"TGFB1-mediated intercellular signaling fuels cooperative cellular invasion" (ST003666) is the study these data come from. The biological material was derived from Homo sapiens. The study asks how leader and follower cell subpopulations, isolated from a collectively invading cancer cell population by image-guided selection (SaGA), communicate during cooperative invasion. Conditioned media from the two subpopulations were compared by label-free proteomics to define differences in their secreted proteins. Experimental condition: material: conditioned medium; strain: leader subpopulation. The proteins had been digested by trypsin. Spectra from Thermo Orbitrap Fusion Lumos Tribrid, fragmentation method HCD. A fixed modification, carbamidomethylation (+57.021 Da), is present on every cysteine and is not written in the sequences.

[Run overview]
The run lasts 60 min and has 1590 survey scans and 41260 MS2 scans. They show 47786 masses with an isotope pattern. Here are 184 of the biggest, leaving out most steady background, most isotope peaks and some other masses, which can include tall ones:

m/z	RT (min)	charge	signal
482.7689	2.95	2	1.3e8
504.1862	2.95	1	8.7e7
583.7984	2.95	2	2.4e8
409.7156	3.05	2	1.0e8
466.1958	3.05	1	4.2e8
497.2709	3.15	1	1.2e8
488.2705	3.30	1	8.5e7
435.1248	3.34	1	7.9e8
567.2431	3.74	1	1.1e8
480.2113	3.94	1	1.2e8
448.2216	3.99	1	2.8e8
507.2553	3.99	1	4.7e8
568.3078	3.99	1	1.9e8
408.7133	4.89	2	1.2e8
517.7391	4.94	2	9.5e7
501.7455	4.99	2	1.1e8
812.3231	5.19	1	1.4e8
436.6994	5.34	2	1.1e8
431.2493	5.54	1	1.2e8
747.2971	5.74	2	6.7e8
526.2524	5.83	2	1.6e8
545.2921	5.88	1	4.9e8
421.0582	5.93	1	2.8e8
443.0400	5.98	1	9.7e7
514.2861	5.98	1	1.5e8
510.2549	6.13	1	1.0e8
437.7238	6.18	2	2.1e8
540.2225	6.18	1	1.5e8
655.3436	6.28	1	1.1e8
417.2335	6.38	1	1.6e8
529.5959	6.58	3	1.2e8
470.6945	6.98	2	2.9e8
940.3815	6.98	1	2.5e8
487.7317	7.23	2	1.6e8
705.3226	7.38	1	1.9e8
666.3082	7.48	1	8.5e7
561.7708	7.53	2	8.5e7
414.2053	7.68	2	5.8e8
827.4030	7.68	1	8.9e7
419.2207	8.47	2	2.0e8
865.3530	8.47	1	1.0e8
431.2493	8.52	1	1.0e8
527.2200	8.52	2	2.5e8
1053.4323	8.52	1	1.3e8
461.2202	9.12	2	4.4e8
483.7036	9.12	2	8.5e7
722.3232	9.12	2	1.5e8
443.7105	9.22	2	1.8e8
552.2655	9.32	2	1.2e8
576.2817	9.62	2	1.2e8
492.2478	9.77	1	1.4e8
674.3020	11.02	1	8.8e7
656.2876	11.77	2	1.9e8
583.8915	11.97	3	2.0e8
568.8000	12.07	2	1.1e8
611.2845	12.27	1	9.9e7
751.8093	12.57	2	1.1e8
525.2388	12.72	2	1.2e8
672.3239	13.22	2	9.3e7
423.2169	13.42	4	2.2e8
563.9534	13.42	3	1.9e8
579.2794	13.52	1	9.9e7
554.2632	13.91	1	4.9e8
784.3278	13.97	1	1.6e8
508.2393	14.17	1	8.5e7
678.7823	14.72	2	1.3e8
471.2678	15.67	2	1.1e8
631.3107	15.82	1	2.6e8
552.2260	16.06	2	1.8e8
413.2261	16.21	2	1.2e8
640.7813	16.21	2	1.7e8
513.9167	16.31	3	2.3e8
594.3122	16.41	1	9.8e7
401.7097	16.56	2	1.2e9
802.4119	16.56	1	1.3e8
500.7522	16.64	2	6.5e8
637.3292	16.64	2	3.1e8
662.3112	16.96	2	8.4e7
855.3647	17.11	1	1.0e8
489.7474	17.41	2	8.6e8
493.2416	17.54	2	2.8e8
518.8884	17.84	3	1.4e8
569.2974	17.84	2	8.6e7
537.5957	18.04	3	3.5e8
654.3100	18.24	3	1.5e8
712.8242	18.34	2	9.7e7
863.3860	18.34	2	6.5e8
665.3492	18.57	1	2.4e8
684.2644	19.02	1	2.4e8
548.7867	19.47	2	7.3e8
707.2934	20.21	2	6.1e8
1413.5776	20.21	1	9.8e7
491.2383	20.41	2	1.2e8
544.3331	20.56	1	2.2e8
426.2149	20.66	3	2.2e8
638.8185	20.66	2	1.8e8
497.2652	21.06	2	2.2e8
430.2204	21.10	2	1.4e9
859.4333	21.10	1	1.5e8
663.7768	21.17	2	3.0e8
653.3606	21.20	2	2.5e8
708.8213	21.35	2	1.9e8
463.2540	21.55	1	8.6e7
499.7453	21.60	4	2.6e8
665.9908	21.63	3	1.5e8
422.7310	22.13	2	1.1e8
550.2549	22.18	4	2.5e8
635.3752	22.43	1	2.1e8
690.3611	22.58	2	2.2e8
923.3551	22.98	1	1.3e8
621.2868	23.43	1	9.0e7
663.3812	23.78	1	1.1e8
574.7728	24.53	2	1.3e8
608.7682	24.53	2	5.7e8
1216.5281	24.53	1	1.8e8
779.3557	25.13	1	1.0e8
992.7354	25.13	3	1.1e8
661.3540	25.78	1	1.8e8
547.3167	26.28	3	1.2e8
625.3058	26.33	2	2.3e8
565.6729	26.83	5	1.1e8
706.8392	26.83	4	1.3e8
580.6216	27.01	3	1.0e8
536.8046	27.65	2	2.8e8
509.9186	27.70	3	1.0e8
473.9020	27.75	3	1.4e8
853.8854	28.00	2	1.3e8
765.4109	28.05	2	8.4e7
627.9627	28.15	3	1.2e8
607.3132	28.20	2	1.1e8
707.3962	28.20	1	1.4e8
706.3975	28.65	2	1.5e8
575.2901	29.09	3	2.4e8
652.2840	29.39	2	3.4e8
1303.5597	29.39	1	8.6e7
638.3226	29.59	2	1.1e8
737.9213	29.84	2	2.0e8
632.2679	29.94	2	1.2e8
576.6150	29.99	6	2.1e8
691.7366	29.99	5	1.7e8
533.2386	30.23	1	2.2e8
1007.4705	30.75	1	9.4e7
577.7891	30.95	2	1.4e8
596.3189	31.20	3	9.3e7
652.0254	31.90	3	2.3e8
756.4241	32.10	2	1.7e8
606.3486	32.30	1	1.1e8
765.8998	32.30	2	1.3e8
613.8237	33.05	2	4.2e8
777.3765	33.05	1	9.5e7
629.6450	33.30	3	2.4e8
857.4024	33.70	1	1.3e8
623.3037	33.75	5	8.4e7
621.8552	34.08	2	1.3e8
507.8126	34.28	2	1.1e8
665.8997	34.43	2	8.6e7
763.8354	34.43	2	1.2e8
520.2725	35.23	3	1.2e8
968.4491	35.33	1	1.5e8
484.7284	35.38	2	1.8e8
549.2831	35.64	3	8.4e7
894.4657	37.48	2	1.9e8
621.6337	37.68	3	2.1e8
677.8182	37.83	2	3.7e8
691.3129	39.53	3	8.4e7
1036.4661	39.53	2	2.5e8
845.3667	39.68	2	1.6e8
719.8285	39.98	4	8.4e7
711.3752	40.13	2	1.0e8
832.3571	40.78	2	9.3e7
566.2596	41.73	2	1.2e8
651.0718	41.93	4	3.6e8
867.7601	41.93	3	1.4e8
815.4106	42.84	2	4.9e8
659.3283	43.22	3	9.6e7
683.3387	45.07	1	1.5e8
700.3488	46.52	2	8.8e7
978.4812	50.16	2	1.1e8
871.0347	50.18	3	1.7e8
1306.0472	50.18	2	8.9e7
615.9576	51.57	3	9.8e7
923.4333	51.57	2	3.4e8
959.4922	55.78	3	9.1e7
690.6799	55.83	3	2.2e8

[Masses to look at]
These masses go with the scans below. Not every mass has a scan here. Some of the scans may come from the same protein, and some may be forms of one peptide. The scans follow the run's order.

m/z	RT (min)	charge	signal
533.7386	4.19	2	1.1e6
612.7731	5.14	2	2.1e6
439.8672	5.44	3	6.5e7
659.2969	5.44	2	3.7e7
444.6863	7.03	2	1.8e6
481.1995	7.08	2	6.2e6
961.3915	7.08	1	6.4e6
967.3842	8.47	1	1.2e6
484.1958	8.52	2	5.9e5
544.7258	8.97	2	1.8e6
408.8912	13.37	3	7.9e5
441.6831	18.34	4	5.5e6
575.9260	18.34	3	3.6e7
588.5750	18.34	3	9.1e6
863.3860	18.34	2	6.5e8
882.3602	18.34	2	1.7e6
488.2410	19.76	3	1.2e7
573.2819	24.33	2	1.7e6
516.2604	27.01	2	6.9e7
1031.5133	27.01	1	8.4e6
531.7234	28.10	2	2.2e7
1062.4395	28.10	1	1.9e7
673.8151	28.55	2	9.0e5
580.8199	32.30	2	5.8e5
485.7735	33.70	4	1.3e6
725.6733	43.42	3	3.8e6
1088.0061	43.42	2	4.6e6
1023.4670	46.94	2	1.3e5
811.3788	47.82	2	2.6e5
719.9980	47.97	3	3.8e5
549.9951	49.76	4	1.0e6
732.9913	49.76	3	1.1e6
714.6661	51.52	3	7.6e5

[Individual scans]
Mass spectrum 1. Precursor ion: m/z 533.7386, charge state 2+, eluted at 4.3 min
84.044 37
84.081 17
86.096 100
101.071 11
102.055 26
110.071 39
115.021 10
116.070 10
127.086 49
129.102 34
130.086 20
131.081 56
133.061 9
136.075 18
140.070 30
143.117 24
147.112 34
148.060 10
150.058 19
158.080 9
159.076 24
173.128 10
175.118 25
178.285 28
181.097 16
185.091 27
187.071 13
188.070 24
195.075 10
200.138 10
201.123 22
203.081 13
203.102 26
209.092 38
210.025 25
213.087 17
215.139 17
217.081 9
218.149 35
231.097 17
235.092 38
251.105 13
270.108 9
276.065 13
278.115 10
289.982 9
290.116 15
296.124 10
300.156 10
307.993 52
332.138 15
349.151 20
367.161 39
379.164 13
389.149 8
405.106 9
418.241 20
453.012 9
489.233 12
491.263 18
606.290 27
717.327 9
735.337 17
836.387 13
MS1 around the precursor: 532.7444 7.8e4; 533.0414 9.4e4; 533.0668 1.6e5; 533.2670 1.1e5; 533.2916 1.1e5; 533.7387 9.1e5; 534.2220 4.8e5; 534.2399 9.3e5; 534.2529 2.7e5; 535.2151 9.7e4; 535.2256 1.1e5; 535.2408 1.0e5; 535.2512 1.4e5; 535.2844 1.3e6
Potential peptides:
1) ETTEDCIAK: 99%
Fragment ions: 84.044 -> immonium E-H2O | 84.081 -> immonium K-NH3 | 86.096 -> immonium L/I | 102.055 -> a1 | 129.102 -> y1-H2O | 130.086 -> y1-NH3 | 147.112 -> y1 | 200.138 -> y2-H2O | 201.123 -> y2-NH3 | 203.102 -> a2 | 213.087 -> b2-H2O | 218.149 -> y2 | 231.097 -> b2 | 389.149 -> int DCI | 405.106 -> int EDC | 491.263 -> y4 | 606.290 -> y5 | 717.327 -> y6-H2O | 735.337 -> y6 | 836.387 -> y7

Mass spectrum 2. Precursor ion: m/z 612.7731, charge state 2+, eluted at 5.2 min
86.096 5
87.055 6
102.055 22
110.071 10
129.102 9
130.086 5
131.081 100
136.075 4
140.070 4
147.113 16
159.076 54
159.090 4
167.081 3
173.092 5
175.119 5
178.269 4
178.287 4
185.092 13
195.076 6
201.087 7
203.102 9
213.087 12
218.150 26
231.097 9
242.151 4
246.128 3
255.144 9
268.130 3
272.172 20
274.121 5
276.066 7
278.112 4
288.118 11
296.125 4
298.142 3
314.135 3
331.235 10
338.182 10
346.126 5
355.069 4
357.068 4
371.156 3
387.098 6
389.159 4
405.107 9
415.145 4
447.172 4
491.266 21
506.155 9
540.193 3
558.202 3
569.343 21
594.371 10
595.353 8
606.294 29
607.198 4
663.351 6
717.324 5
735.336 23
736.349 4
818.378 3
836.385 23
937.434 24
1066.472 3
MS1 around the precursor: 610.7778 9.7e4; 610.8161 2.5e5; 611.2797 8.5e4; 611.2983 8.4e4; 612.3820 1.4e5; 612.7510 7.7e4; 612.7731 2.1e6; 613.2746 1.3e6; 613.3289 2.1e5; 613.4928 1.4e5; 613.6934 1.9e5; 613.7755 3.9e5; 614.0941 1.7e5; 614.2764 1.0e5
Compared with scan 1, the neutral mass is about 158.07 Da heavier. Shared peaks include scan 1's y1, y2, y4, y5, y6 and y7.
Potential peptides:
1) SAETTEDCIAK: 99%
Fragment ions: 86.096 -> immonium L/I | 102.055 -> immonium E | 129.102 -> y1-H2O | 130.086 -> y1-NH3 | 131.081 -> a2 | 147.113 -> y1 | 159.076 -> b2 | 173.092 -> int AE-CO | 185.092 -> int TT-H2O | 201.087 -> int AE | 203.102 -> int TT | 213.087 -> int ET-H2O | 218.150 -> y2 | 231.097 -> int ET | 246.128 -> int CI-CO | 274.121 -> int CI | 276.066 -> int DC | 288.118 -> b3 | 331.235 -> y3 | 346.126 -> int TED | 371.156 -> b4-H2O | 387.098 -> int EDC-H2O | 405.107 -> int EDC | 447.172 -> int TTED | 491.266 -> y4 | 506.155 -> int TEDC | 606.294 -> y5 | 717.324 -> y6-H2O | 735.336 -> y6 | 818.378 -> y7-H2O | 836.385 -> y7 | 937.434 -> y8 | 1066.472 -> y9

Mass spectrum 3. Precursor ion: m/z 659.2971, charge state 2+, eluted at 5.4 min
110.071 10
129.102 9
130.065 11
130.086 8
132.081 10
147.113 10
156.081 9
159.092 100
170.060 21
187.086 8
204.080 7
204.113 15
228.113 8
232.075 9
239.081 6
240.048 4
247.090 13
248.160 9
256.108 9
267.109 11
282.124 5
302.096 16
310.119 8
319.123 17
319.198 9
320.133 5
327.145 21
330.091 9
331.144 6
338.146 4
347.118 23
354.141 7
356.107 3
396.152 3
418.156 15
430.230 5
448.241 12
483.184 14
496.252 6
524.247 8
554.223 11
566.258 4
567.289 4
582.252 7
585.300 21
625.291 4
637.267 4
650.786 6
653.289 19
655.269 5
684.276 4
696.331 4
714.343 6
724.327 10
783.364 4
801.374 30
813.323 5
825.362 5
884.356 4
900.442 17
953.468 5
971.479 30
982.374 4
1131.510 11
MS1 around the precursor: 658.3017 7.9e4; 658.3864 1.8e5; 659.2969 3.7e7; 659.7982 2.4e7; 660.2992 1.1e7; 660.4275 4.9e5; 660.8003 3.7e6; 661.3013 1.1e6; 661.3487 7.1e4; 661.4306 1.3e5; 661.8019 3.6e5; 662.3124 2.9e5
Potential peptides:
1) WCAVSEHEATK: 99%
Fragment ions: 110.071 -> immonium H | 129.102 -> y1-H2O | 130.086 -> y1-NH3 | 147.113 -> y1 | 159.092 -> immonium W | 204.080 -> int CA-CO | 232.075 -> int CA | 248.160 -> y2 | 267.109 -> int EH | 319.123 -> a2 | 319.198 -> y3 | 320.133 -> int HEA-H2O | 331.144 -> int CAV | 338.146 -> int HEA | 347.118 -> b2 | 354.141 -> int SEH | 396.152 -> int EHE | 418.156 -> b3 | 430.230 -> y4-H2O | 448.241 -> y4 | 483.184 -> int SEHE | 566.258 -> y10^2 | 567.289 -> y5-H2O | 585.300 -> y5 | 650.786 -> parent-NH3^2 | 696.331 -> y6-H2O | 714.343 -> y6 | 783.364 -> y7-H2O | 801.374 -> y7 | 900.442 -> y8 | 953.468 -> y9-H2O | 971.479 -> y9 | 1131.510 -> y10

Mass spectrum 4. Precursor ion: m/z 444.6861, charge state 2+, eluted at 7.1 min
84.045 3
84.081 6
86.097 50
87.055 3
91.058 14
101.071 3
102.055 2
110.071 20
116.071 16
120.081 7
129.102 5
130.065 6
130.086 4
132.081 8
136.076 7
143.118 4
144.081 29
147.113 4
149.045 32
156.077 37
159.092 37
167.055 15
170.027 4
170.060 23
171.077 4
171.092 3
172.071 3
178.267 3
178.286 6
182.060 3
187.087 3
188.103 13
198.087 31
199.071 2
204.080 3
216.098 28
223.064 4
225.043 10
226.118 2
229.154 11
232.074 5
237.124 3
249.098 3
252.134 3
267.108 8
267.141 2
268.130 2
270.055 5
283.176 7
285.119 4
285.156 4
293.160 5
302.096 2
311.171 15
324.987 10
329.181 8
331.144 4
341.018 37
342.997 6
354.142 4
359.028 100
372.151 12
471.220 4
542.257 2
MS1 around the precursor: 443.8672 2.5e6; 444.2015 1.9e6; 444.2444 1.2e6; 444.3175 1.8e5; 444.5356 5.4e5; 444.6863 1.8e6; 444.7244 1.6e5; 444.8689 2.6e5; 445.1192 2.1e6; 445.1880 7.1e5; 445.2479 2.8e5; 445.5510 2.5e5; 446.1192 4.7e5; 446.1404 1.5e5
Against scan 3, the neutral mass is about 429.22 Da lighter. Moved by the same mass: that scan's y5 to 156.077 (y1 here), y6 to 285.119 (y2 here), y7 to 372.151 (y3 here), y8 to 471.220 (y4 here), y9 to 542.257 (y5 here).
Potential peptides:
1) WCAVSEH: 85%
Fragment ions: 84.045 -> immonium E-H2O | 102.055 -> immonium E | 110.071 -> immonium H | 156.077 -> y1 | 159.092 -> immonium W | 267.108 -> y2-H2O | 285.119 -> y2 | 354.142 -> y3-H2O | 372.151 -> y3 | 471.220 -> y4 | 542.257 -> y5

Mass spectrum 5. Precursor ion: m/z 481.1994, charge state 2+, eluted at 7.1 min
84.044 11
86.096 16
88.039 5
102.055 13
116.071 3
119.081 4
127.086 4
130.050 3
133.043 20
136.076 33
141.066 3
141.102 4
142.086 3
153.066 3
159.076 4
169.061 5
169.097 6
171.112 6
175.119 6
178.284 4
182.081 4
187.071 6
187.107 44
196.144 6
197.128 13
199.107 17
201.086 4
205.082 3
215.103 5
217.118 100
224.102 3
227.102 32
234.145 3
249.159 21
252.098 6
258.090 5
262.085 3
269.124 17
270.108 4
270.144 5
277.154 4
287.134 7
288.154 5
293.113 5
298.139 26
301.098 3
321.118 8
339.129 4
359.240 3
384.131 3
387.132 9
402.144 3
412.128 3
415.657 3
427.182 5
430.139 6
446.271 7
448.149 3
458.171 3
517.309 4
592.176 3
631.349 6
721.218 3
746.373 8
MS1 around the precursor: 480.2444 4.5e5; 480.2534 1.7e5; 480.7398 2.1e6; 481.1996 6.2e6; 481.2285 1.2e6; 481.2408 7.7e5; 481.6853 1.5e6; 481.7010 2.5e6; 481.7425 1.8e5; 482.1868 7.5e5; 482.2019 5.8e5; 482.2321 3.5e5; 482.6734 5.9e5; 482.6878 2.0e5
Potential peptides:
1) EGTCPEAPT: 98%
Fragment ions: 84.044 -> immonium E-H2O | 102.055 -> a1 | 133.043 -> immonium C(cam) | 159.076 -> a2 | 169.061 -> b2-H2O | 187.071 -> b2 | 199.107 -> y2-H2O | 217.118 -> y2 | 270.108 -> b3-H2O | 270.144 -> y3-H2O | 288.154 -> y3 | 298.139 -> int PEA | 387.132 -> int CPE | 430.139 -> b4-H2O | 448.149 -> b4 | 458.171 -> int CPEA

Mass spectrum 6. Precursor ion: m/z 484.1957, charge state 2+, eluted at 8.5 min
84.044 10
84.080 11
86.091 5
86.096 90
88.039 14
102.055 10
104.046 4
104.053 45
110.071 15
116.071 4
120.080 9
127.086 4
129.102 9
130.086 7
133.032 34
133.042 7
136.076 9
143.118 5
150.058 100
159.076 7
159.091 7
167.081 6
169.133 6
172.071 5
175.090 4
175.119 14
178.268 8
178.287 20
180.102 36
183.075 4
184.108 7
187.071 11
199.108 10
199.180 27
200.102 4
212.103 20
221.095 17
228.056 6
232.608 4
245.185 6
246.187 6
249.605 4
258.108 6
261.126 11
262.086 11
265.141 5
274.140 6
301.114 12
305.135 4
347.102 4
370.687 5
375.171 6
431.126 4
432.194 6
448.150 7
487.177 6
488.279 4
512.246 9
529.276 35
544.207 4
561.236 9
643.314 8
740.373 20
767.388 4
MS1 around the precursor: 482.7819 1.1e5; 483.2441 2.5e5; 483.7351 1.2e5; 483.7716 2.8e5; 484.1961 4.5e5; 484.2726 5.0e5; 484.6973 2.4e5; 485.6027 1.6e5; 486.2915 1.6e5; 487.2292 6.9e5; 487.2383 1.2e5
Potential peptides:
1) IM[+15.9949]NGEADAM: 99%
Fragment ions: 84.044 -> immonium E-H2O | 86.096 -> immonium L/I | 88.039 -> immonium D | 102.055 -> immonium E | 104.053 -> immonium M | 150.058 -> y1 | 221.095 -> y2 | 258.108 -> int GEA | 261.126 -> b2 | 301.114 -> int NGE | 375.171 -> b3 | 432.194 -> b4 | 448.150 -> int M[+15.9949]NGE | 544.207 -> b5-NH3 | 561.236 -> b5

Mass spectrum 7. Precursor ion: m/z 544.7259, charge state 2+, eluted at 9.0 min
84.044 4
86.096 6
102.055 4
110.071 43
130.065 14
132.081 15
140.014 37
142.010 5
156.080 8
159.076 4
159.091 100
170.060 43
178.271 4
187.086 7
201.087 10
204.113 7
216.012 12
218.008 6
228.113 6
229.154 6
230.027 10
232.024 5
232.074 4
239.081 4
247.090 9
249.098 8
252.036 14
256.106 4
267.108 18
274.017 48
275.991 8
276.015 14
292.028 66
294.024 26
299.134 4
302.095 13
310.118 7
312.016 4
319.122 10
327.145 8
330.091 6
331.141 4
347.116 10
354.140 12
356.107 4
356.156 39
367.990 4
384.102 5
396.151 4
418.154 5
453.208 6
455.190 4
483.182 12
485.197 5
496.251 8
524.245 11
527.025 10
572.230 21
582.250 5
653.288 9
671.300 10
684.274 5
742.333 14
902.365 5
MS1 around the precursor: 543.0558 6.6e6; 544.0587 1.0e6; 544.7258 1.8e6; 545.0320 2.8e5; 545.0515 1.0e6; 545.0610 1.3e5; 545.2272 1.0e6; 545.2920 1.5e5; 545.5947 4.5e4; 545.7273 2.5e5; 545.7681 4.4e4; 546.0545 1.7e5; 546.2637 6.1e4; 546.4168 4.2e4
Relative to scan 4, this peptide measures about 200.08 Da heavier. Moved by the same mass: scan 4's y1 to 356.156 (y3 here), y2 to 485.197 (y4 here), y3 to 572.230 (y5 here), y4 to 671.300 (y6 here), y5 to 742.333 (y7 here).
Potential peptides:
1) WCAVSEHEA: 99%
Fragment ions: 84.044 -> immonium E-H2O | 102.055 -> immonium E | 110.071 -> immonium H | 159.091 -> immonium W | 201.087 -> y2-H2O | 319.122 -> a2 | 327.145 -> y6-H2O^2 | 331.141 -> int CAV | 347.116 -> b2 | 354.140 -> int SEH | 356.156 -> y3 | 396.151 -> int EHE | 418.154 -> b3 | 453.208 -> int VSEH | 483.182 -> int SEHE | 485.197 -> y4 | 572.230 -> y5 | 653.288 -> y6-H2O | 671.300 -> y6 | 742.333 -> y7 | 902.365 -> y8

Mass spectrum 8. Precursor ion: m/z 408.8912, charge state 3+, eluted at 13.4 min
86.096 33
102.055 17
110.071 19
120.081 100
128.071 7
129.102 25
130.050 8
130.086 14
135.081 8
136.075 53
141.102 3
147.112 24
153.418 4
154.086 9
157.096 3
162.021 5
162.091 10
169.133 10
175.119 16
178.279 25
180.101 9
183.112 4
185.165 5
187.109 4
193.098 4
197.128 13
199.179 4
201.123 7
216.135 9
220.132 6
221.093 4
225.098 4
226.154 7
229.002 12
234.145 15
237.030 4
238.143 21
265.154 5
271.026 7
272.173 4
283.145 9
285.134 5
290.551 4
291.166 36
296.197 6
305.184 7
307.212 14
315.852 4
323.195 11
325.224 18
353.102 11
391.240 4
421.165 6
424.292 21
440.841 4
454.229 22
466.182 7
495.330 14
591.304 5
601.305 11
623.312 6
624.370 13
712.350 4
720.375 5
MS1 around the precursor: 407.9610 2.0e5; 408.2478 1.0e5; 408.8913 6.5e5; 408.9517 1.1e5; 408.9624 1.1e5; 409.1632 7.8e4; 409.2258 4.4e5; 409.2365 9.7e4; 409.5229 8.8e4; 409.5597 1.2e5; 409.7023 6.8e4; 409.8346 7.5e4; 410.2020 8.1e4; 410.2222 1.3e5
Potential peptides:
1) KPVVAEFYGSK: 99%
Fragment ions: 102.055 -> immonium E | 120.081 -> immonium F | 129.102 -> y1-H2O | 130.086 -> y1-NH3 | 136.075 -> immonium Y | 147.112 -> y1 | 169.133 -> int PV-CO | 193.098 -> int YG-CO | 197.128 -> int PV | 216.135 -> y2-H2O | 221.093 -> int YG | 226.154 -> b2 | 234.145 -> y2 | 291.166 -> y3 | 296.197 -> int PVV | 307.212 -> b3-H2O | 325.224 -> b3 | 424.292 -> b4 | 454.229 -> y4 | 495.330 -> b5 | 601.305 -> y5 | 624.370 -> b6

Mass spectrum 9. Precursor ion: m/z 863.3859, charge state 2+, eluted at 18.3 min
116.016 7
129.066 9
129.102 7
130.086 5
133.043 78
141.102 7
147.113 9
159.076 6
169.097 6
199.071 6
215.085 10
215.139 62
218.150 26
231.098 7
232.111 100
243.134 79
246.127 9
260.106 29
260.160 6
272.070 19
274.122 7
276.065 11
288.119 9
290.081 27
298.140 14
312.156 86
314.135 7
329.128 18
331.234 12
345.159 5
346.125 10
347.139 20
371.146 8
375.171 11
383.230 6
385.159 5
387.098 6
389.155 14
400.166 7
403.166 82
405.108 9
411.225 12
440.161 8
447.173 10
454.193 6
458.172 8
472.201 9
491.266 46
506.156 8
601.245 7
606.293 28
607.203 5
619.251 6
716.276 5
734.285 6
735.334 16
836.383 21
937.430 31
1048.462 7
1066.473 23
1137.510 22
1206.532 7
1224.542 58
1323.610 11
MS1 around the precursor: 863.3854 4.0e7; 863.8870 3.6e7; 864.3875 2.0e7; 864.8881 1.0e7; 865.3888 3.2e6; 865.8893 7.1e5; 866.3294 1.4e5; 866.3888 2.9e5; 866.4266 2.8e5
Compared with scan 2, the neutral mass is about 501.23 Da heavier. Recurring here: that scan's y2, y3, y4, y5, y6, y7, y8 and y9.
Potential peptides:
1) IECVSAETTEDCIAK: 99%
Fragment ions: 129.102 -> y1-H2O | 130.086 -> y1-NH3 | 133.043 -> immonium C(cam) | 147.113 -> y1 | 159.076 -> int SA | 215.139 -> a2 | 218.150 -> y2 | 231.098 -> int ET | 232.111 -> int CV-CO | 243.134 -> b2 | 246.127 -> int CI-CO | 260.106 -> int CV | 272.070 -> int EC-H2O | 274.122 -> int CI | 276.065 -> int DC | 288.119 -> int SAE | 290.081 -> int EC | 329.128 -> int CVS-H2O | 331.234 -> y3 | 345.159 -> int CIA | 346.125 -> int TED | 347.139 -> int CVS | 375.171 -> a3 | 387.098 -> int EDC-H2O | 403.166 -> b3 | 405.108 -> int EDC | 447.173 -> int TTED | 491.266 -> y4 | 506.156 -> int TEDC | 606.293 -> y5 | 735.334 -> y6 | 836.383 -> y7 | 937.430 -> y8 | 1048.462 -> y9-H2O | 1066.473 -> y9 | 1137.510 -> y10 | 1206.532 -> y11-H2O | 1224.542 -> y11 | 1323.610 -> y12

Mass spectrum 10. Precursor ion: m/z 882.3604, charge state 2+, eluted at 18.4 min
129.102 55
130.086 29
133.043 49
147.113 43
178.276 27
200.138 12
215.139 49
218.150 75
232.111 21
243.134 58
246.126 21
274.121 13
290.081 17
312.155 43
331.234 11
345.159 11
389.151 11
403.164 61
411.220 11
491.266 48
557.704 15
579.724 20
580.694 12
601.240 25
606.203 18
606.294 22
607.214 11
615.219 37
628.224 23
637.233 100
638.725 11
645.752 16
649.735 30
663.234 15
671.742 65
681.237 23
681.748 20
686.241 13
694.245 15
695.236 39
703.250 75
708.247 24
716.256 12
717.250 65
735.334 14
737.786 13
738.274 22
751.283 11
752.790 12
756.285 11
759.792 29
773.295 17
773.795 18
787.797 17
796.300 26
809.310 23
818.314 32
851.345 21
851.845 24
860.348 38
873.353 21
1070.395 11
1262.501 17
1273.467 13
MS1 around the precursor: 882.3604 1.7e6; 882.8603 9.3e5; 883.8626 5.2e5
Relative to scan 9, this peptide measures about 37.95 Da heavier. The peaks in common include that scan's b2, b3, y1, y2, y3, y4 and y5. Moved by the same mass: scan 9's y6 to 773.295, y11 to 1262.501.
Potential peptides:
1) IECVSAETTEDCIAK with a calcium ion in place of two protons (+37.947 Da); the site is not settled: 90%
Fragment ions: 129.102 -> y1-H2O | 130.086 -> y1-NH3 | 133.043 -> immonium C(cam) | 147.113 -> y1 | 200.138 -> y2-H2O | 215.139 -> a2 | 218.150 -> y2 | 243.134 -> b2 | 331.234 -> y3 | 345.159 -> int CIA | 389.151 -> int ECV | 403.164 -> b3 | 491.266 -> y4 | 579.724 -> y10-NH3^2 | 606.294 -> y5 | 752.790 -> y13-NH3^2 | 773.295 -> y6 | 873.353 -> parent-H2O^2 | 1262.501 -> y11 | 1273.467 -> b11

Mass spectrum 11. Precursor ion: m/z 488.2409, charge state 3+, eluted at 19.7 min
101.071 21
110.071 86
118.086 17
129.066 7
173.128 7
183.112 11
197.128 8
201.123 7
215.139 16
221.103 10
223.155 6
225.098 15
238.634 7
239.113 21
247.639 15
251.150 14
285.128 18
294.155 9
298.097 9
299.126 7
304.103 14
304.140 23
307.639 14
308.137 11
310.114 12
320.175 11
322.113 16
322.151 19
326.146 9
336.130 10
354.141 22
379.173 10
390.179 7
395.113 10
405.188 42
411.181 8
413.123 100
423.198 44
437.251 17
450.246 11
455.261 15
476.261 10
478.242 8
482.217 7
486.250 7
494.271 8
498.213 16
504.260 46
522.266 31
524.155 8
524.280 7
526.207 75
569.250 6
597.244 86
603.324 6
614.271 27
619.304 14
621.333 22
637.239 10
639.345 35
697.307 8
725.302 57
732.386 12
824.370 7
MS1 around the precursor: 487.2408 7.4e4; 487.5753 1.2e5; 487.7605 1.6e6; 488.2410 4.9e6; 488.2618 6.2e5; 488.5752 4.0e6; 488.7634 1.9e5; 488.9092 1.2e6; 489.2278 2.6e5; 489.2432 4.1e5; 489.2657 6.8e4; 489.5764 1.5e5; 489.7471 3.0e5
Potential peptides:
1) DCHLAQVPSHTVV: 99%
Fragment ions: 101.071 -> immonium Q | 110.071 -> immonium H | 118.086 -> y1 | 173.128 -> int TV-CO | 183.112 -> int TV-H2O | 197.128 -> int VP | 201.123 -> int TV | 221.103 -> int HT-H2O | 223.155 -> int HL-CO | 225.098 -> int SH | 239.113 -> int HT | 251.150 -> int HL | 298.097 -> int CH | 299.126 -> b5^2 | 304.140 -> int PSH-H2O | 308.137 -> int SHT-H2O | 320.175 -> y6^2 | 322.151 -> int PSH | 326.146 -> int SHT | 395.113 -> b3-H2O | 411.181 -> int CHL | 413.123 -> b3 | 423.198 -> int PSHT | 437.251 -> y4-H2O | 450.246 -> int HLAQ | 455.261 -> y4 | 482.217 -> int CHLA | 498.213 -> a4 | 522.266 -> int PSHTV | 524.280 -> y5-H2O | 526.207 -> b4 | 569.250 -> a5 | 597.244 -> b5 | 621.333 -> y6-H2O | 639.345 -> y6 | 697.307 -> a6 | 725.302 -> b6 | 824.370 -> b7

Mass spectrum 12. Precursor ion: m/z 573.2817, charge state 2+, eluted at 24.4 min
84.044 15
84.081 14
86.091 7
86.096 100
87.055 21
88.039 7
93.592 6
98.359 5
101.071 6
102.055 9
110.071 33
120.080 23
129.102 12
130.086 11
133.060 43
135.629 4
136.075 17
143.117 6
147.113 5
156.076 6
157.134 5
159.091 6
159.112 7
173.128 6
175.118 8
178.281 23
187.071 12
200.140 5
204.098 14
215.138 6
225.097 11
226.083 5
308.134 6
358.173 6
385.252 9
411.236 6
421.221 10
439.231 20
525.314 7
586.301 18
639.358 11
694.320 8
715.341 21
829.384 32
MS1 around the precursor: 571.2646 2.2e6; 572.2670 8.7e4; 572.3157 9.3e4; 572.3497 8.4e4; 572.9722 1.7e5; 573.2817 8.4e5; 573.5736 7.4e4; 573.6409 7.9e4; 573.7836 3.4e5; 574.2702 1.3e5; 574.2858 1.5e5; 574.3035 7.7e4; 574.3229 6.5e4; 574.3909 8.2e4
Potential peptides:
1) HSTIFENLAN: 99%
Fragment ions: 84.044 -> immonium E-H2O | 86.096 -> immonium L/I | 87.055 -> immonium N | 102.055 -> immonium E | 110.071 -> immonium H | 120.080 -> immonium F | 133.060 -> y1 | 187.071 -> y2-NH3 | 204.098 -> y2 | 215.138 -> int TI | 225.097 -> b2 | 308.134 -> b3-H2O | 358.173 -> b6^2 | 411.236 -> a4 | 421.221 -> b4-H2O | 439.231 -> b4 | 586.301 -> b5 | 715.341 -> b6 | 829.384 -> b7

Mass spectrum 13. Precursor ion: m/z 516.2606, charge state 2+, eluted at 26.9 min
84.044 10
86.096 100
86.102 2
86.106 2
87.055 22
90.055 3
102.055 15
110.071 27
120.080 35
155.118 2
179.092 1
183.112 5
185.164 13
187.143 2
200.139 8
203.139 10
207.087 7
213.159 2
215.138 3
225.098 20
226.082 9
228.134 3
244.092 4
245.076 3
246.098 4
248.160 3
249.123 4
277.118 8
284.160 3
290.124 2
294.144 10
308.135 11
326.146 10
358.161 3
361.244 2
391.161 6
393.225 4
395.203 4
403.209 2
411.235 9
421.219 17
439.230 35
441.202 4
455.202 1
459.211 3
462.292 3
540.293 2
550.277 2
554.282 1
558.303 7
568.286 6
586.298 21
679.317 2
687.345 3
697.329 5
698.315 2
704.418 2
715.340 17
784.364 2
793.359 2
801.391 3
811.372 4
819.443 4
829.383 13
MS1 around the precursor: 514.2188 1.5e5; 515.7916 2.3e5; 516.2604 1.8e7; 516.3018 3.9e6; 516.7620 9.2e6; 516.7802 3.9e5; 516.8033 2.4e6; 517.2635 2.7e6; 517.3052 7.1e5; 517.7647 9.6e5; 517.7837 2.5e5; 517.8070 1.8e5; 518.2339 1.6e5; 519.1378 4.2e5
Compared with scan 12, this peptide measures about 114.04 Da lighter. Shared peaks include scan 12's b2, b4, b5, b6 and b7. Shifted by that mass: that scan's y2 to 90.055 (y1 here).
Potential peptides:
1) HSTIFENLA: 99%
Fragment ions: 84.044 -> immonium E-H2O | 86.096 -> immonium L/I | 87.055 -> immonium N | 90.055 -> y1 | 102.055 -> immonium E | 110.071 -> immonium H | 120.080 -> immonium F | 187.143 -> int TI-CO | 200.139 -> int NL-CO | 203.139 -> y2 | 207.087 -> b2-H2O | 215.138 -> int TI | 225.098 -> b2 | 226.082 -> int EN-H2O | 228.134 -> int NL | 244.092 -> int EN | 249.123 -> int FE-CO | 277.118 -> int FE | 308.135 -> b3-H2O | 326.146 -> b3 | 391.161 -> int FEN | 411.235 -> a4 | 421.219 -> b4-H2O | 439.230 -> b4 | 558.303 -> a5 | 568.286 -> b5-H2O | 586.298 -> b5 | 687.345 -> a6 | 697.329 -> b6-H2O | 715.340 -> b6 | 801.391 -> a7 | 811.372 -> b7-H2O | 829.383 -> b7

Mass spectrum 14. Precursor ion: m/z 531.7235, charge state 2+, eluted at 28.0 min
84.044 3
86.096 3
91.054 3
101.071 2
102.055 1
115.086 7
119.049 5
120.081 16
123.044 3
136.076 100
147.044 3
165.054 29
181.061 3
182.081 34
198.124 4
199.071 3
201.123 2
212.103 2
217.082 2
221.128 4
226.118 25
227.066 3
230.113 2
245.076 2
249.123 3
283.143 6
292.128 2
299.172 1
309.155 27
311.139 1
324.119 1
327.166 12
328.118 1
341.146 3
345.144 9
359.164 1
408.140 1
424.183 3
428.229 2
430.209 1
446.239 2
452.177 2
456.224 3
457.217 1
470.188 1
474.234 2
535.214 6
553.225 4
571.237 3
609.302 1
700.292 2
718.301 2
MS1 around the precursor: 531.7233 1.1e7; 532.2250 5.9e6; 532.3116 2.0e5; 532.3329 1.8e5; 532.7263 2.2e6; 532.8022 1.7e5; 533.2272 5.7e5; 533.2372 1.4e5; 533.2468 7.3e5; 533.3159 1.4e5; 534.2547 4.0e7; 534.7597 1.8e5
Potential peptides:
1) EDPQTFYY: 99%
Fragment ions: 84.044 -> immonium E-H2O | 101.071 -> immonium Q | 102.055 -> a1 | 120.081 -> immonium F | 136.076 -> immonium Y | 182.081 -> y1 | 198.124 -> int PQ-CO | 212.103 -> int QT-H2O | 217.082 -> a2 | 221.128 -> int TF-CO | 226.118 -> int PQ | 227.066 -> b2-H2O | 230.113 -> int QT | 245.076 -> b2 | 249.123 -> int TF | 283.143 -> int FY-CO | 309.155 -> int PQT-H2O | 311.139 -> int FY | 324.119 -> b3-H2O | 327.166 -> int PQT | 341.146 -> int DPQ | 345.144 -> y2 | 452.177 -> b4-H2O | 470.188 -> b4 | 474.234 -> int PQTF | 553.225 -> b5-H2O | 571.237 -> b5 | 700.292 -> b6-H2O | 718.301 -> b6

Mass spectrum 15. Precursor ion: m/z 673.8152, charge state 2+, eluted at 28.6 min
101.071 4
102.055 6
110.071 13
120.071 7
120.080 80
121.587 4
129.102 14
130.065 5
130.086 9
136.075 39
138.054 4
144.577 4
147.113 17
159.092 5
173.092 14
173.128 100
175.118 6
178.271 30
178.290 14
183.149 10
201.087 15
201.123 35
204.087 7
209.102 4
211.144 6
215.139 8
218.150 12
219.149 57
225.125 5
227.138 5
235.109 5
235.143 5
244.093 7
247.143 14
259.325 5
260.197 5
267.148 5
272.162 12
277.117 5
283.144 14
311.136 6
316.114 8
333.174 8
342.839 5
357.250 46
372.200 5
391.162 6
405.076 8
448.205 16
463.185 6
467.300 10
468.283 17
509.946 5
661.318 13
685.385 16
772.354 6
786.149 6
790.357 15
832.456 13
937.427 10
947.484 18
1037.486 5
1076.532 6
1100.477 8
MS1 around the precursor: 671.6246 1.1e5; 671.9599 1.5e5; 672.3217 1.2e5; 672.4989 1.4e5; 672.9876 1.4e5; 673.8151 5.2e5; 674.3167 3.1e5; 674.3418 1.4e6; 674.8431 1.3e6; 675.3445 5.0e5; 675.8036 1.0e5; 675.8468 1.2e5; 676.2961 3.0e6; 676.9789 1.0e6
Potential peptides:
1) FVYFENVDDAK: 99%
Fragment ions: 102.055 -> immonium E | 120.080 -> immonium F | 129.102 -> y1-H2O | 130.086 -> y1-NH3 | 136.075 -> immonium Y | 147.113 -> y1 | 201.123 -> y2-NH3 | 218.150 -> y2 | 219.149 -> a2 | 247.143 -> b2 | 333.174 -> y3 | 391.162 -> int FEN | 448.205 -> y4 | 661.318 -> y6 | 772.354 -> y7-H2O | 790.357 -> y7 | 937.427 -> y8 | 1100.477 -> y9

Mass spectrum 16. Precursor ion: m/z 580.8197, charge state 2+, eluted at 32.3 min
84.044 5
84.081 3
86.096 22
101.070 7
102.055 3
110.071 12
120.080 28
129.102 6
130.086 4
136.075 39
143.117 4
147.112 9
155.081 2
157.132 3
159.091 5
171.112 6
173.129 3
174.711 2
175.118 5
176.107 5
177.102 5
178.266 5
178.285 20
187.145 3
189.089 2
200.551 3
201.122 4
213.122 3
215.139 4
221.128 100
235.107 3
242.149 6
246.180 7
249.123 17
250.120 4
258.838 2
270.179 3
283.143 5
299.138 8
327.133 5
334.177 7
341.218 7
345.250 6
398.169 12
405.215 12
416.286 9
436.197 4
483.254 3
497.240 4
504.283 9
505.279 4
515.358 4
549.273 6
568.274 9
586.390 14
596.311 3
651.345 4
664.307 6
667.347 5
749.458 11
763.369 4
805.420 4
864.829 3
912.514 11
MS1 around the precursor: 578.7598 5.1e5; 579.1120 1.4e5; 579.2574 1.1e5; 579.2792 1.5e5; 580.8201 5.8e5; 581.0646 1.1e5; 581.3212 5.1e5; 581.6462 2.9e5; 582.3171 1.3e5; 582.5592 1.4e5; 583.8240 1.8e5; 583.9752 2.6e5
Potential peptides:
1) TFYYAVAVVK: 99%
Fragment ions: 84.081 -> immonium K-NH3 | 120.080 -> immonium F | 129.102 -> y1-H2O | 130.086 -> y1-NH3 | 136.075 -> immonium Y | 143.117 -> int AV-CO | 147.112 -> y1 | 171.112 -> int AV | 221.128 -> a2 | 235.107 -> int YA | 242.149 -> int AVA | 246.180 -> y2 | 249.123 -> b2 | 270.179 -> int VAV | 299.138 -> int YY-CO | 327.133 -> int YY | 334.177 -> int YAV | 341.218 -> int AVAV | 345.250 -> y3 | 398.169 -> int YYA | 405.215 -> int YAVA | 416.286 -> y4 | 497.240 -> int YYAV | 515.358 -> y5 | 586.390 -> y6 | 749.458 -> y7 | 912.514 -> y8

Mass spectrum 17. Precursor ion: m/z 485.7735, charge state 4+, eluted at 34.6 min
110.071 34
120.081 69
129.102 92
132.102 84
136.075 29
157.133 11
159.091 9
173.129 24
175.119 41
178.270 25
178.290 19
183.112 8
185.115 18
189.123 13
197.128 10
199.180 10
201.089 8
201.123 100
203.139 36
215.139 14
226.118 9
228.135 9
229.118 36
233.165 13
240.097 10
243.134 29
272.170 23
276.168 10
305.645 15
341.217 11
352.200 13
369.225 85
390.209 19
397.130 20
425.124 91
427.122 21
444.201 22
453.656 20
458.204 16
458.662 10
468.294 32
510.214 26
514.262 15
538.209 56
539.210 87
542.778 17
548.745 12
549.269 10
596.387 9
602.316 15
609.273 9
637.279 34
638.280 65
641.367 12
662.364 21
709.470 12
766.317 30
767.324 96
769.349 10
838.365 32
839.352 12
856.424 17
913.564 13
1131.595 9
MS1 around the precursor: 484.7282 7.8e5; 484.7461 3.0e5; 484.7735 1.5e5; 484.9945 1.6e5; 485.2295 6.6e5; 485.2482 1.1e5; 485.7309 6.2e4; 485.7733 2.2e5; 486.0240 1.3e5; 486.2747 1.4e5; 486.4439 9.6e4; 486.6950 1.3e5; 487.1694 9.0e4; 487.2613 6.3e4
Potential peptides:
1) DLLFKDSAHGFLKVPPR: 99%
Fragment ions: 110.071 -> immonium H | 120.081 -> immonium F | 175.119 -> y1 | 185.115 -> y3^2 | 201.123 -> a2 | 229.118 -> b2 | 272.170 -> y2 | 352.200 -> y3-NH3 | 369.225 -> y3 | 468.294 -> y4 | 514.262 -> b9^2 | 542.778 -> b10^2 | 596.387 -> y5 | 662.364 -> y12^2 | 709.470 -> y6 | 913.564 -> y8

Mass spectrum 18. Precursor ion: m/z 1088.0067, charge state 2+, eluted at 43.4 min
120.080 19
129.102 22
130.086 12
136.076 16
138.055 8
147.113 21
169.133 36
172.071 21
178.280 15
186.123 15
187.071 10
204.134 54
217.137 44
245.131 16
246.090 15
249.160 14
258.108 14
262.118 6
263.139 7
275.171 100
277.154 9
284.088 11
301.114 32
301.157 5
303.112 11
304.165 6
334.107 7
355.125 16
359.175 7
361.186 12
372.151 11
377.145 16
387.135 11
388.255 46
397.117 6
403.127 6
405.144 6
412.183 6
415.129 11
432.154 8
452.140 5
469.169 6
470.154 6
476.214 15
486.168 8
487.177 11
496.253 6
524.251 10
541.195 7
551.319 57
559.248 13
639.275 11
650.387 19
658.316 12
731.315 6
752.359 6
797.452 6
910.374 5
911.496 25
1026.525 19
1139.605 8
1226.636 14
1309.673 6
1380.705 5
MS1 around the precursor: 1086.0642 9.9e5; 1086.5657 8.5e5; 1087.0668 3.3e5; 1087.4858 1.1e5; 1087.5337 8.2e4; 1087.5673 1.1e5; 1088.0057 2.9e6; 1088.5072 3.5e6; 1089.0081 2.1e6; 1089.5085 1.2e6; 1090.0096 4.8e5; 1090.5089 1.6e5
Potential peptides:
1) IMNGEADAM[+15.9949]SLDGGFVYIAGK: 99%
Fragment ions: 120.080 -> immonium F | 129.102 -> y1-H2O | 130.086 -> y1-NH3 | 136.076 -> immonium Y | 147.113 -> y1 | 172.071 -> int NG | 186.123 -> y2-H2O | 187.071 -> int GE | 204.134 -> y2 | 217.137 -> a2 | 245.131 -> b2 | 246.090 -> int MN | 249.160 -> int YI-CO | 258.108 -> int GEA | 262.118 -> int GGF | 263.139 -> int VY | 275.171 -> y3 | 277.154 -> int YI | 301.114 -> int NGE | 303.112 -> int MNG | 304.165 -> int GFV | 334.107 -> int DAM[+15.9949] | 359.175 -> b3 | 361.186 -> int GGFV | 372.151 -> int NGEA | 377.145 -> int DGGF | 388.255 -> y4 | 405.144 -> int ADAM[+15.9949] | 432.154 -> int MNGE | 551.319 -> y5 | 650.387 -> y6 | 797.452 -> y7 | 911.496 -> y9 | 1026.525 -> y10 | 1139.605 -> y11 | 1226.636 -> y12 | 1309.673 -> y13-CH4SO | 1380.705 -> y14-CH4SO

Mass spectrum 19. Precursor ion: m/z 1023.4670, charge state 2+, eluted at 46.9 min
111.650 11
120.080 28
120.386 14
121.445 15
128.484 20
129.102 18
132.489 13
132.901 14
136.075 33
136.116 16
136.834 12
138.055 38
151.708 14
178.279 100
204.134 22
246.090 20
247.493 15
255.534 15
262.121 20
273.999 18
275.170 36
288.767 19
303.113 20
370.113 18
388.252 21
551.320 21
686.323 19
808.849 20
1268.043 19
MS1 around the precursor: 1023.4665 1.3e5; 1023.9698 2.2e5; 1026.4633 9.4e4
Compared with scan 18, the neutral mass is about 129.08 Da lighter. The peaks in common include that scan's y2, y3, y4 and y5.
Potential peptides:
1) MNGEADAMSLDGGFVYIAGK: 90%
Fragment ions: 120.080 -> immonium F | 129.102 -> y1-H2O | 136.075 -> immonium Y | 204.134 -> y2 | 246.090 -> b2 | 275.170 -> y3 | 303.113 -> b3 | 388.252 -> y4 | 551.320 -> y5

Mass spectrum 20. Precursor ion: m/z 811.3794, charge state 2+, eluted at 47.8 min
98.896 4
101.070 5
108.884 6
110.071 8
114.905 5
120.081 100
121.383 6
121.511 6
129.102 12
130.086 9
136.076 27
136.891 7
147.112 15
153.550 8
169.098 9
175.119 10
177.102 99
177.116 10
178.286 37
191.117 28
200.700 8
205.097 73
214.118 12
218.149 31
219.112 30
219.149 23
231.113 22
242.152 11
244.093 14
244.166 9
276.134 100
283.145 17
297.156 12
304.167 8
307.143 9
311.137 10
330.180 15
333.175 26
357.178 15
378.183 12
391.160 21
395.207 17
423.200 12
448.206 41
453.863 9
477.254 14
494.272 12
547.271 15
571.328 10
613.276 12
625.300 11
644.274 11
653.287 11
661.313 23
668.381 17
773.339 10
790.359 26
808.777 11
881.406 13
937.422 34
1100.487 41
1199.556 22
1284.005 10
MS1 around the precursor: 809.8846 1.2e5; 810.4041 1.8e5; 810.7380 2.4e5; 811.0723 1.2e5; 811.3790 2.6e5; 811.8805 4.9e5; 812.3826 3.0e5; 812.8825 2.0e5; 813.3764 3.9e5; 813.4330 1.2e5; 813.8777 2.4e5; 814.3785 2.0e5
Relative to scan 15, this peptide measures about 275.13 Da heavier. Recurring here: that scan's y1, y2, y3, y4, y6, y7, y8 and y9.
Potential peptides:
1) GFAFVYFENVDDAK: 99%
Fragment ions: 120.081 -> immonium F | 129.102 -> y1-H2O | 130.086 -> y1-NH3 | 136.076 -> immonium Y | 147.112 -> y1 | 177.102 -> a2 | 191.117 -> int FA-CO | 205.097 -> b2 | 214.118 -> int NV | 218.149 -> y2 | 219.112 -> int FA | 244.093 -> int EN | 276.134 -> b3 | 283.145 -> int YF-CO | 311.137 -> int YF | 333.175 -> y3 | 391.160 -> int FEN | 395.207 -> a4 | 423.200 -> b4 | 448.206 -> y4 | 547.271 -> y5 | 661.313 -> y6 | 790.359 -> y7 | 937.422 -> y8 | 1100.487 -> y9 | 1199.556 -> y10

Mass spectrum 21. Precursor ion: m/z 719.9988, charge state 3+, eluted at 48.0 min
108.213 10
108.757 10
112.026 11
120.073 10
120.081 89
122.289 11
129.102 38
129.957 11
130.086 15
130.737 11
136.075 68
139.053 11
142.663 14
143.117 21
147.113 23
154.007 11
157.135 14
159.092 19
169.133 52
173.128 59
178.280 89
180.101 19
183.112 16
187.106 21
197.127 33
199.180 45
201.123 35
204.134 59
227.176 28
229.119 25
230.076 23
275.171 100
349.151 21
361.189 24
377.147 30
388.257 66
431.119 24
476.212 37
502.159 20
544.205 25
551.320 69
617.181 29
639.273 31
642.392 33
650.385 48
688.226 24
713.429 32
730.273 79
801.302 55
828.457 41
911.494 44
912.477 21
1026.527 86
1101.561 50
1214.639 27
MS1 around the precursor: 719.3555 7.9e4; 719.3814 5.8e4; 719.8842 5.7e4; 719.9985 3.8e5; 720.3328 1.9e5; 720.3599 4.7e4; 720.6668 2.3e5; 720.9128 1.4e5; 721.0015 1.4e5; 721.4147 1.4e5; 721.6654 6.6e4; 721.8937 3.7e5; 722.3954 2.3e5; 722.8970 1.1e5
Against scan 18, this peptide measures about 17.02 Da lighter. Shared peaks include that scan's y1, y2, y3, y4, y5, y6, y9 and y10.
Potential peptides:
1) IM[+15.9949]N[-17.0265]GEADAMSLDGGFVYIAGK: 70%
Fragment ions: 120.081 -> immonium F | 129.102 -> y1-H2O | 130.086 -> y1-NH3 | 136.075 -> immonium Y | 147.113 -> y1 | 173.128 -> int SL-CO | 183.112 -> int SL-H2O | 187.106 -> y2-NH3 | 197.127 -> b2-CH4SO | 201.123 -> int SL | 204.134 -> y2 | 229.119 -> int LD | 230.076 -> int DGG | 275.171 -> y3 | 361.189 -> int GGFV | 377.147 -> int DGGF | 388.257 -> y4 | 544.205 -> b5 | 551.320 -> y5 | 650.385 -> y6 | 730.273 -> b7 | 801.302 -> b8 | 911.494 -> y9 | 1026.527 -> y10

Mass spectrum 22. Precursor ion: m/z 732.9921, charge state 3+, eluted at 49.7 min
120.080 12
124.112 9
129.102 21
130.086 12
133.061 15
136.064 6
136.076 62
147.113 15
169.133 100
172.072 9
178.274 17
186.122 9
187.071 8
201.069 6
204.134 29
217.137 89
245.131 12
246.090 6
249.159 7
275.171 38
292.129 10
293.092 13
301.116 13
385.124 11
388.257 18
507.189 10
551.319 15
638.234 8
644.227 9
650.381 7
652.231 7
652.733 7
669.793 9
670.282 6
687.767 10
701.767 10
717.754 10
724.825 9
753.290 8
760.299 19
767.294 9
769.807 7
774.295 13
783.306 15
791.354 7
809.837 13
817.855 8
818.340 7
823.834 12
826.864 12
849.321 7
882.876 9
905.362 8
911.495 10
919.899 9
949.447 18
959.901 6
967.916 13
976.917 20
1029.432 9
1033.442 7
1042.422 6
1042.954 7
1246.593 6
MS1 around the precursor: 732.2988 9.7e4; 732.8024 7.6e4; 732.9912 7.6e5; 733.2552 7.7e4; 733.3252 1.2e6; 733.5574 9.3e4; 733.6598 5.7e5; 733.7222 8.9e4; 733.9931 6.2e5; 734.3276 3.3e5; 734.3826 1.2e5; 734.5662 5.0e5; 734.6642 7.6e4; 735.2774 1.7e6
Against scan 18, this peptide measures about 21.96 Da heavier. Shared peaks include that scan's b2, y1, y2, y3, y4, y5, y6 and y9.
Potential peptides:
1) IMNGEADAMSLDGGFVYIAGK with a calcium ion in place of two protons (+37.947 Da); the site is not settled: 90%
Fragment ions: 120.080 -> immonium F | 129.102 -> y1-H2O | 130.086 -> y1-NH3 | 136.076 -> immonium Y | 147.113 -> y1 | 172.072 -> int NG | 186.122 -> y2-H2O | 187.071 -> int GE | 204.134 -> y2 | 217.137 -> a2 | 245.131 -> b2 | 246.090 -> int MN | 275.171 -> y3 | 301.116 -> int NGE | 388.257 -> y4 | 551.319 -> y5 | 650.381 -> y6 | 791.354 -> y15^2 | 817.855 -> y16-H2O^2 | 826.864 -> y16^2 | 882.876 -> y17-NH3^2 | 911.495 -> y9 | 919.899 -> y18^2 | 967.916 -> y19-H2O^2 | 976.917 -> y19^2 | 1033.442 -> y20-H2O^2

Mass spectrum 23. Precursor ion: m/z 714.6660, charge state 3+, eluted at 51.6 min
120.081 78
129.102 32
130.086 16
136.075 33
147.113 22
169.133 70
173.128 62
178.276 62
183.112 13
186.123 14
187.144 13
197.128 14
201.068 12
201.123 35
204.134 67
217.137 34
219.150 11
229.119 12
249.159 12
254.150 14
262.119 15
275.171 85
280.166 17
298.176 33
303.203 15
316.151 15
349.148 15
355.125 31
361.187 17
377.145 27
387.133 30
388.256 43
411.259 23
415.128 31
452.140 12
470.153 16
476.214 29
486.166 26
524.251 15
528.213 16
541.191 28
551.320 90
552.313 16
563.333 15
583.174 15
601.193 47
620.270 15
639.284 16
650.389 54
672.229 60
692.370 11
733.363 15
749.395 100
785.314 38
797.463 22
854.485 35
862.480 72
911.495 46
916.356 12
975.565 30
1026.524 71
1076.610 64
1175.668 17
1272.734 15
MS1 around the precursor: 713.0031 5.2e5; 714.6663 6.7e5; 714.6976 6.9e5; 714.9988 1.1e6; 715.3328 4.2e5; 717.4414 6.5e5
Compared with scan 18, the neutral mass is about 33.02 Da lighter. The peaks in common include scan 18's y2, y3, y4, y5, y6, y7, y9 and y10.
Potential peptides:
1) IMN[-17.0265]GEADAMSLDGGFVYIAGK: 70%
Fragment ions: 120.081 -> immonium F | 129.102 -> y1-H2O | 130.086 -> y1-NH3 | 136.075 -> immonium Y | 147.113 -> y1 | 186.123 -> y2-H2O | 204.134 -> y2 | 217.137 -> a2 | 262.119 -> int GGF | 275.171 -> y3 | 316.151 -> int SLD | 355.125 -> int N[-17.0265]GEA | 361.187 -> int GGFV | 377.145 -> int DGGF | 388.256 -> y4 | 415.128 -> int MN[-17.0265]GE | 528.213 -> b5 | 551.320 -> y5 | 650.389 -> y6 | 785.314 -> b8 | 797.463 -> y7 | 854.485 -> y8 | 911.495 -> y9 | 916.356 -> b9 | 1026.524 -> y10

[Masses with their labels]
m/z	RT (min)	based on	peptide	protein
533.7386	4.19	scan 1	ETTEDCIAK	TF
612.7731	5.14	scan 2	SAETTEDCIAK	TF
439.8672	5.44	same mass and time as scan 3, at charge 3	WCAVSEHEATK	TF
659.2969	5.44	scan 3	WCAVSEHEATK	TF
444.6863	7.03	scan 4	WCAVSEH	TF
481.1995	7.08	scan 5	EGTCPEAPT	TF
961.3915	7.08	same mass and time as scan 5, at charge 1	EGTCPEAPT	TF
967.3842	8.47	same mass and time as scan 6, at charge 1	IM[+15.9949]NGEADAM	TF
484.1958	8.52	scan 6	IM[+15.9949]NGEADAM	TF
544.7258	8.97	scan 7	WCAVSEHEA	TF
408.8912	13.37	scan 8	KPVVAEFYGSK	TF
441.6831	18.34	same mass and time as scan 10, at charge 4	IECVSAETTEDCIAK plus a calcium ion in place of two protons (+37.947 Da), site not determined	TF
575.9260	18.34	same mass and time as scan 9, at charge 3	IECVSAETTEDCIAK	TF
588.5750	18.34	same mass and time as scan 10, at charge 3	IECVSAETTEDCIAK and a calcium ion in place of two protons (+37.947 Da), position not fixed by the fragments	TF
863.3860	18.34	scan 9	IECVSAETTEDCIAK	TF
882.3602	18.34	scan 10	IECVSAETTEDCIAK with a calcium ion in place of two protons (+37.947 Da) (unlocalised)	TF
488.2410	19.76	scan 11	DCHLAQVPSHTVV	TF
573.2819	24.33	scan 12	HSTIFENLAN	TF
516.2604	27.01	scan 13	HSTIFENLA	TF
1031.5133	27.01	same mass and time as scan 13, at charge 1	HSTIFENLA	TF
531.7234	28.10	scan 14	EDPQTFYY	TF
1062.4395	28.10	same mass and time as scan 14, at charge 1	EDPQTFYY	TF
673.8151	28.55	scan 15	FVYFENVDDAK	TRA2B
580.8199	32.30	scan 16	TFYYAVAVVK	TF
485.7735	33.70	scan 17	DLLFKDSAHGFLKVPPR	TF
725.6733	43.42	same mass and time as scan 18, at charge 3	IMNGEADAM[+15.9949]SLDGGFVYIAGK	TF
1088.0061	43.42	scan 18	IMNGEADAM[+15.9949]SLDGGFVYIAGK	TF
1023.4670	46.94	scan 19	MNGEADAMSLDGGFVYIAGK	TF
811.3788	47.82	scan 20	GFAFVYFENVDDAK	TRA2B
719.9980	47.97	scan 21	IM[+15.9949]N[-17.0265]GEADAMSLDGGFVYIAGK (uncertain)	TF, if the peptide is right
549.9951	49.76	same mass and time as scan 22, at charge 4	IMNGEADAMSLDGGFVYIAGK and a calcium ion in place of two protons (+37.947 Da), position not fixed by the fragments	TF
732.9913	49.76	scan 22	IMNGEADAMSLDGGFVYIAGK and a calcium ion in place of two protons (+37.947 Da), position not fixed by the fragments	TF
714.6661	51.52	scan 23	IMN[-17.0265]GEADAMSLDGGFVYIAGK (uncertain)	TF, if the peptide is right

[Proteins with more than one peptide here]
- Scans 1, 2, 3, 4, 5, 6, 7, 8, 9, 10, 11, 12, 13, 14, 16, 17, 18, 19 and 22: 17 peptides of Serotransferrin (TF, P02787). These scans cover residues 27-37, 97-121, 226-235, 259-271, 311-327, 347-355 and 385-420 of its 698 residues. Scans 21 and 23 may belong here too.
- Scans 15 and 20: 2 peptides of Transformer-2 protein homolog beta (TRA2B, P62995). These scans cover residues 160-173 of its 288 residues.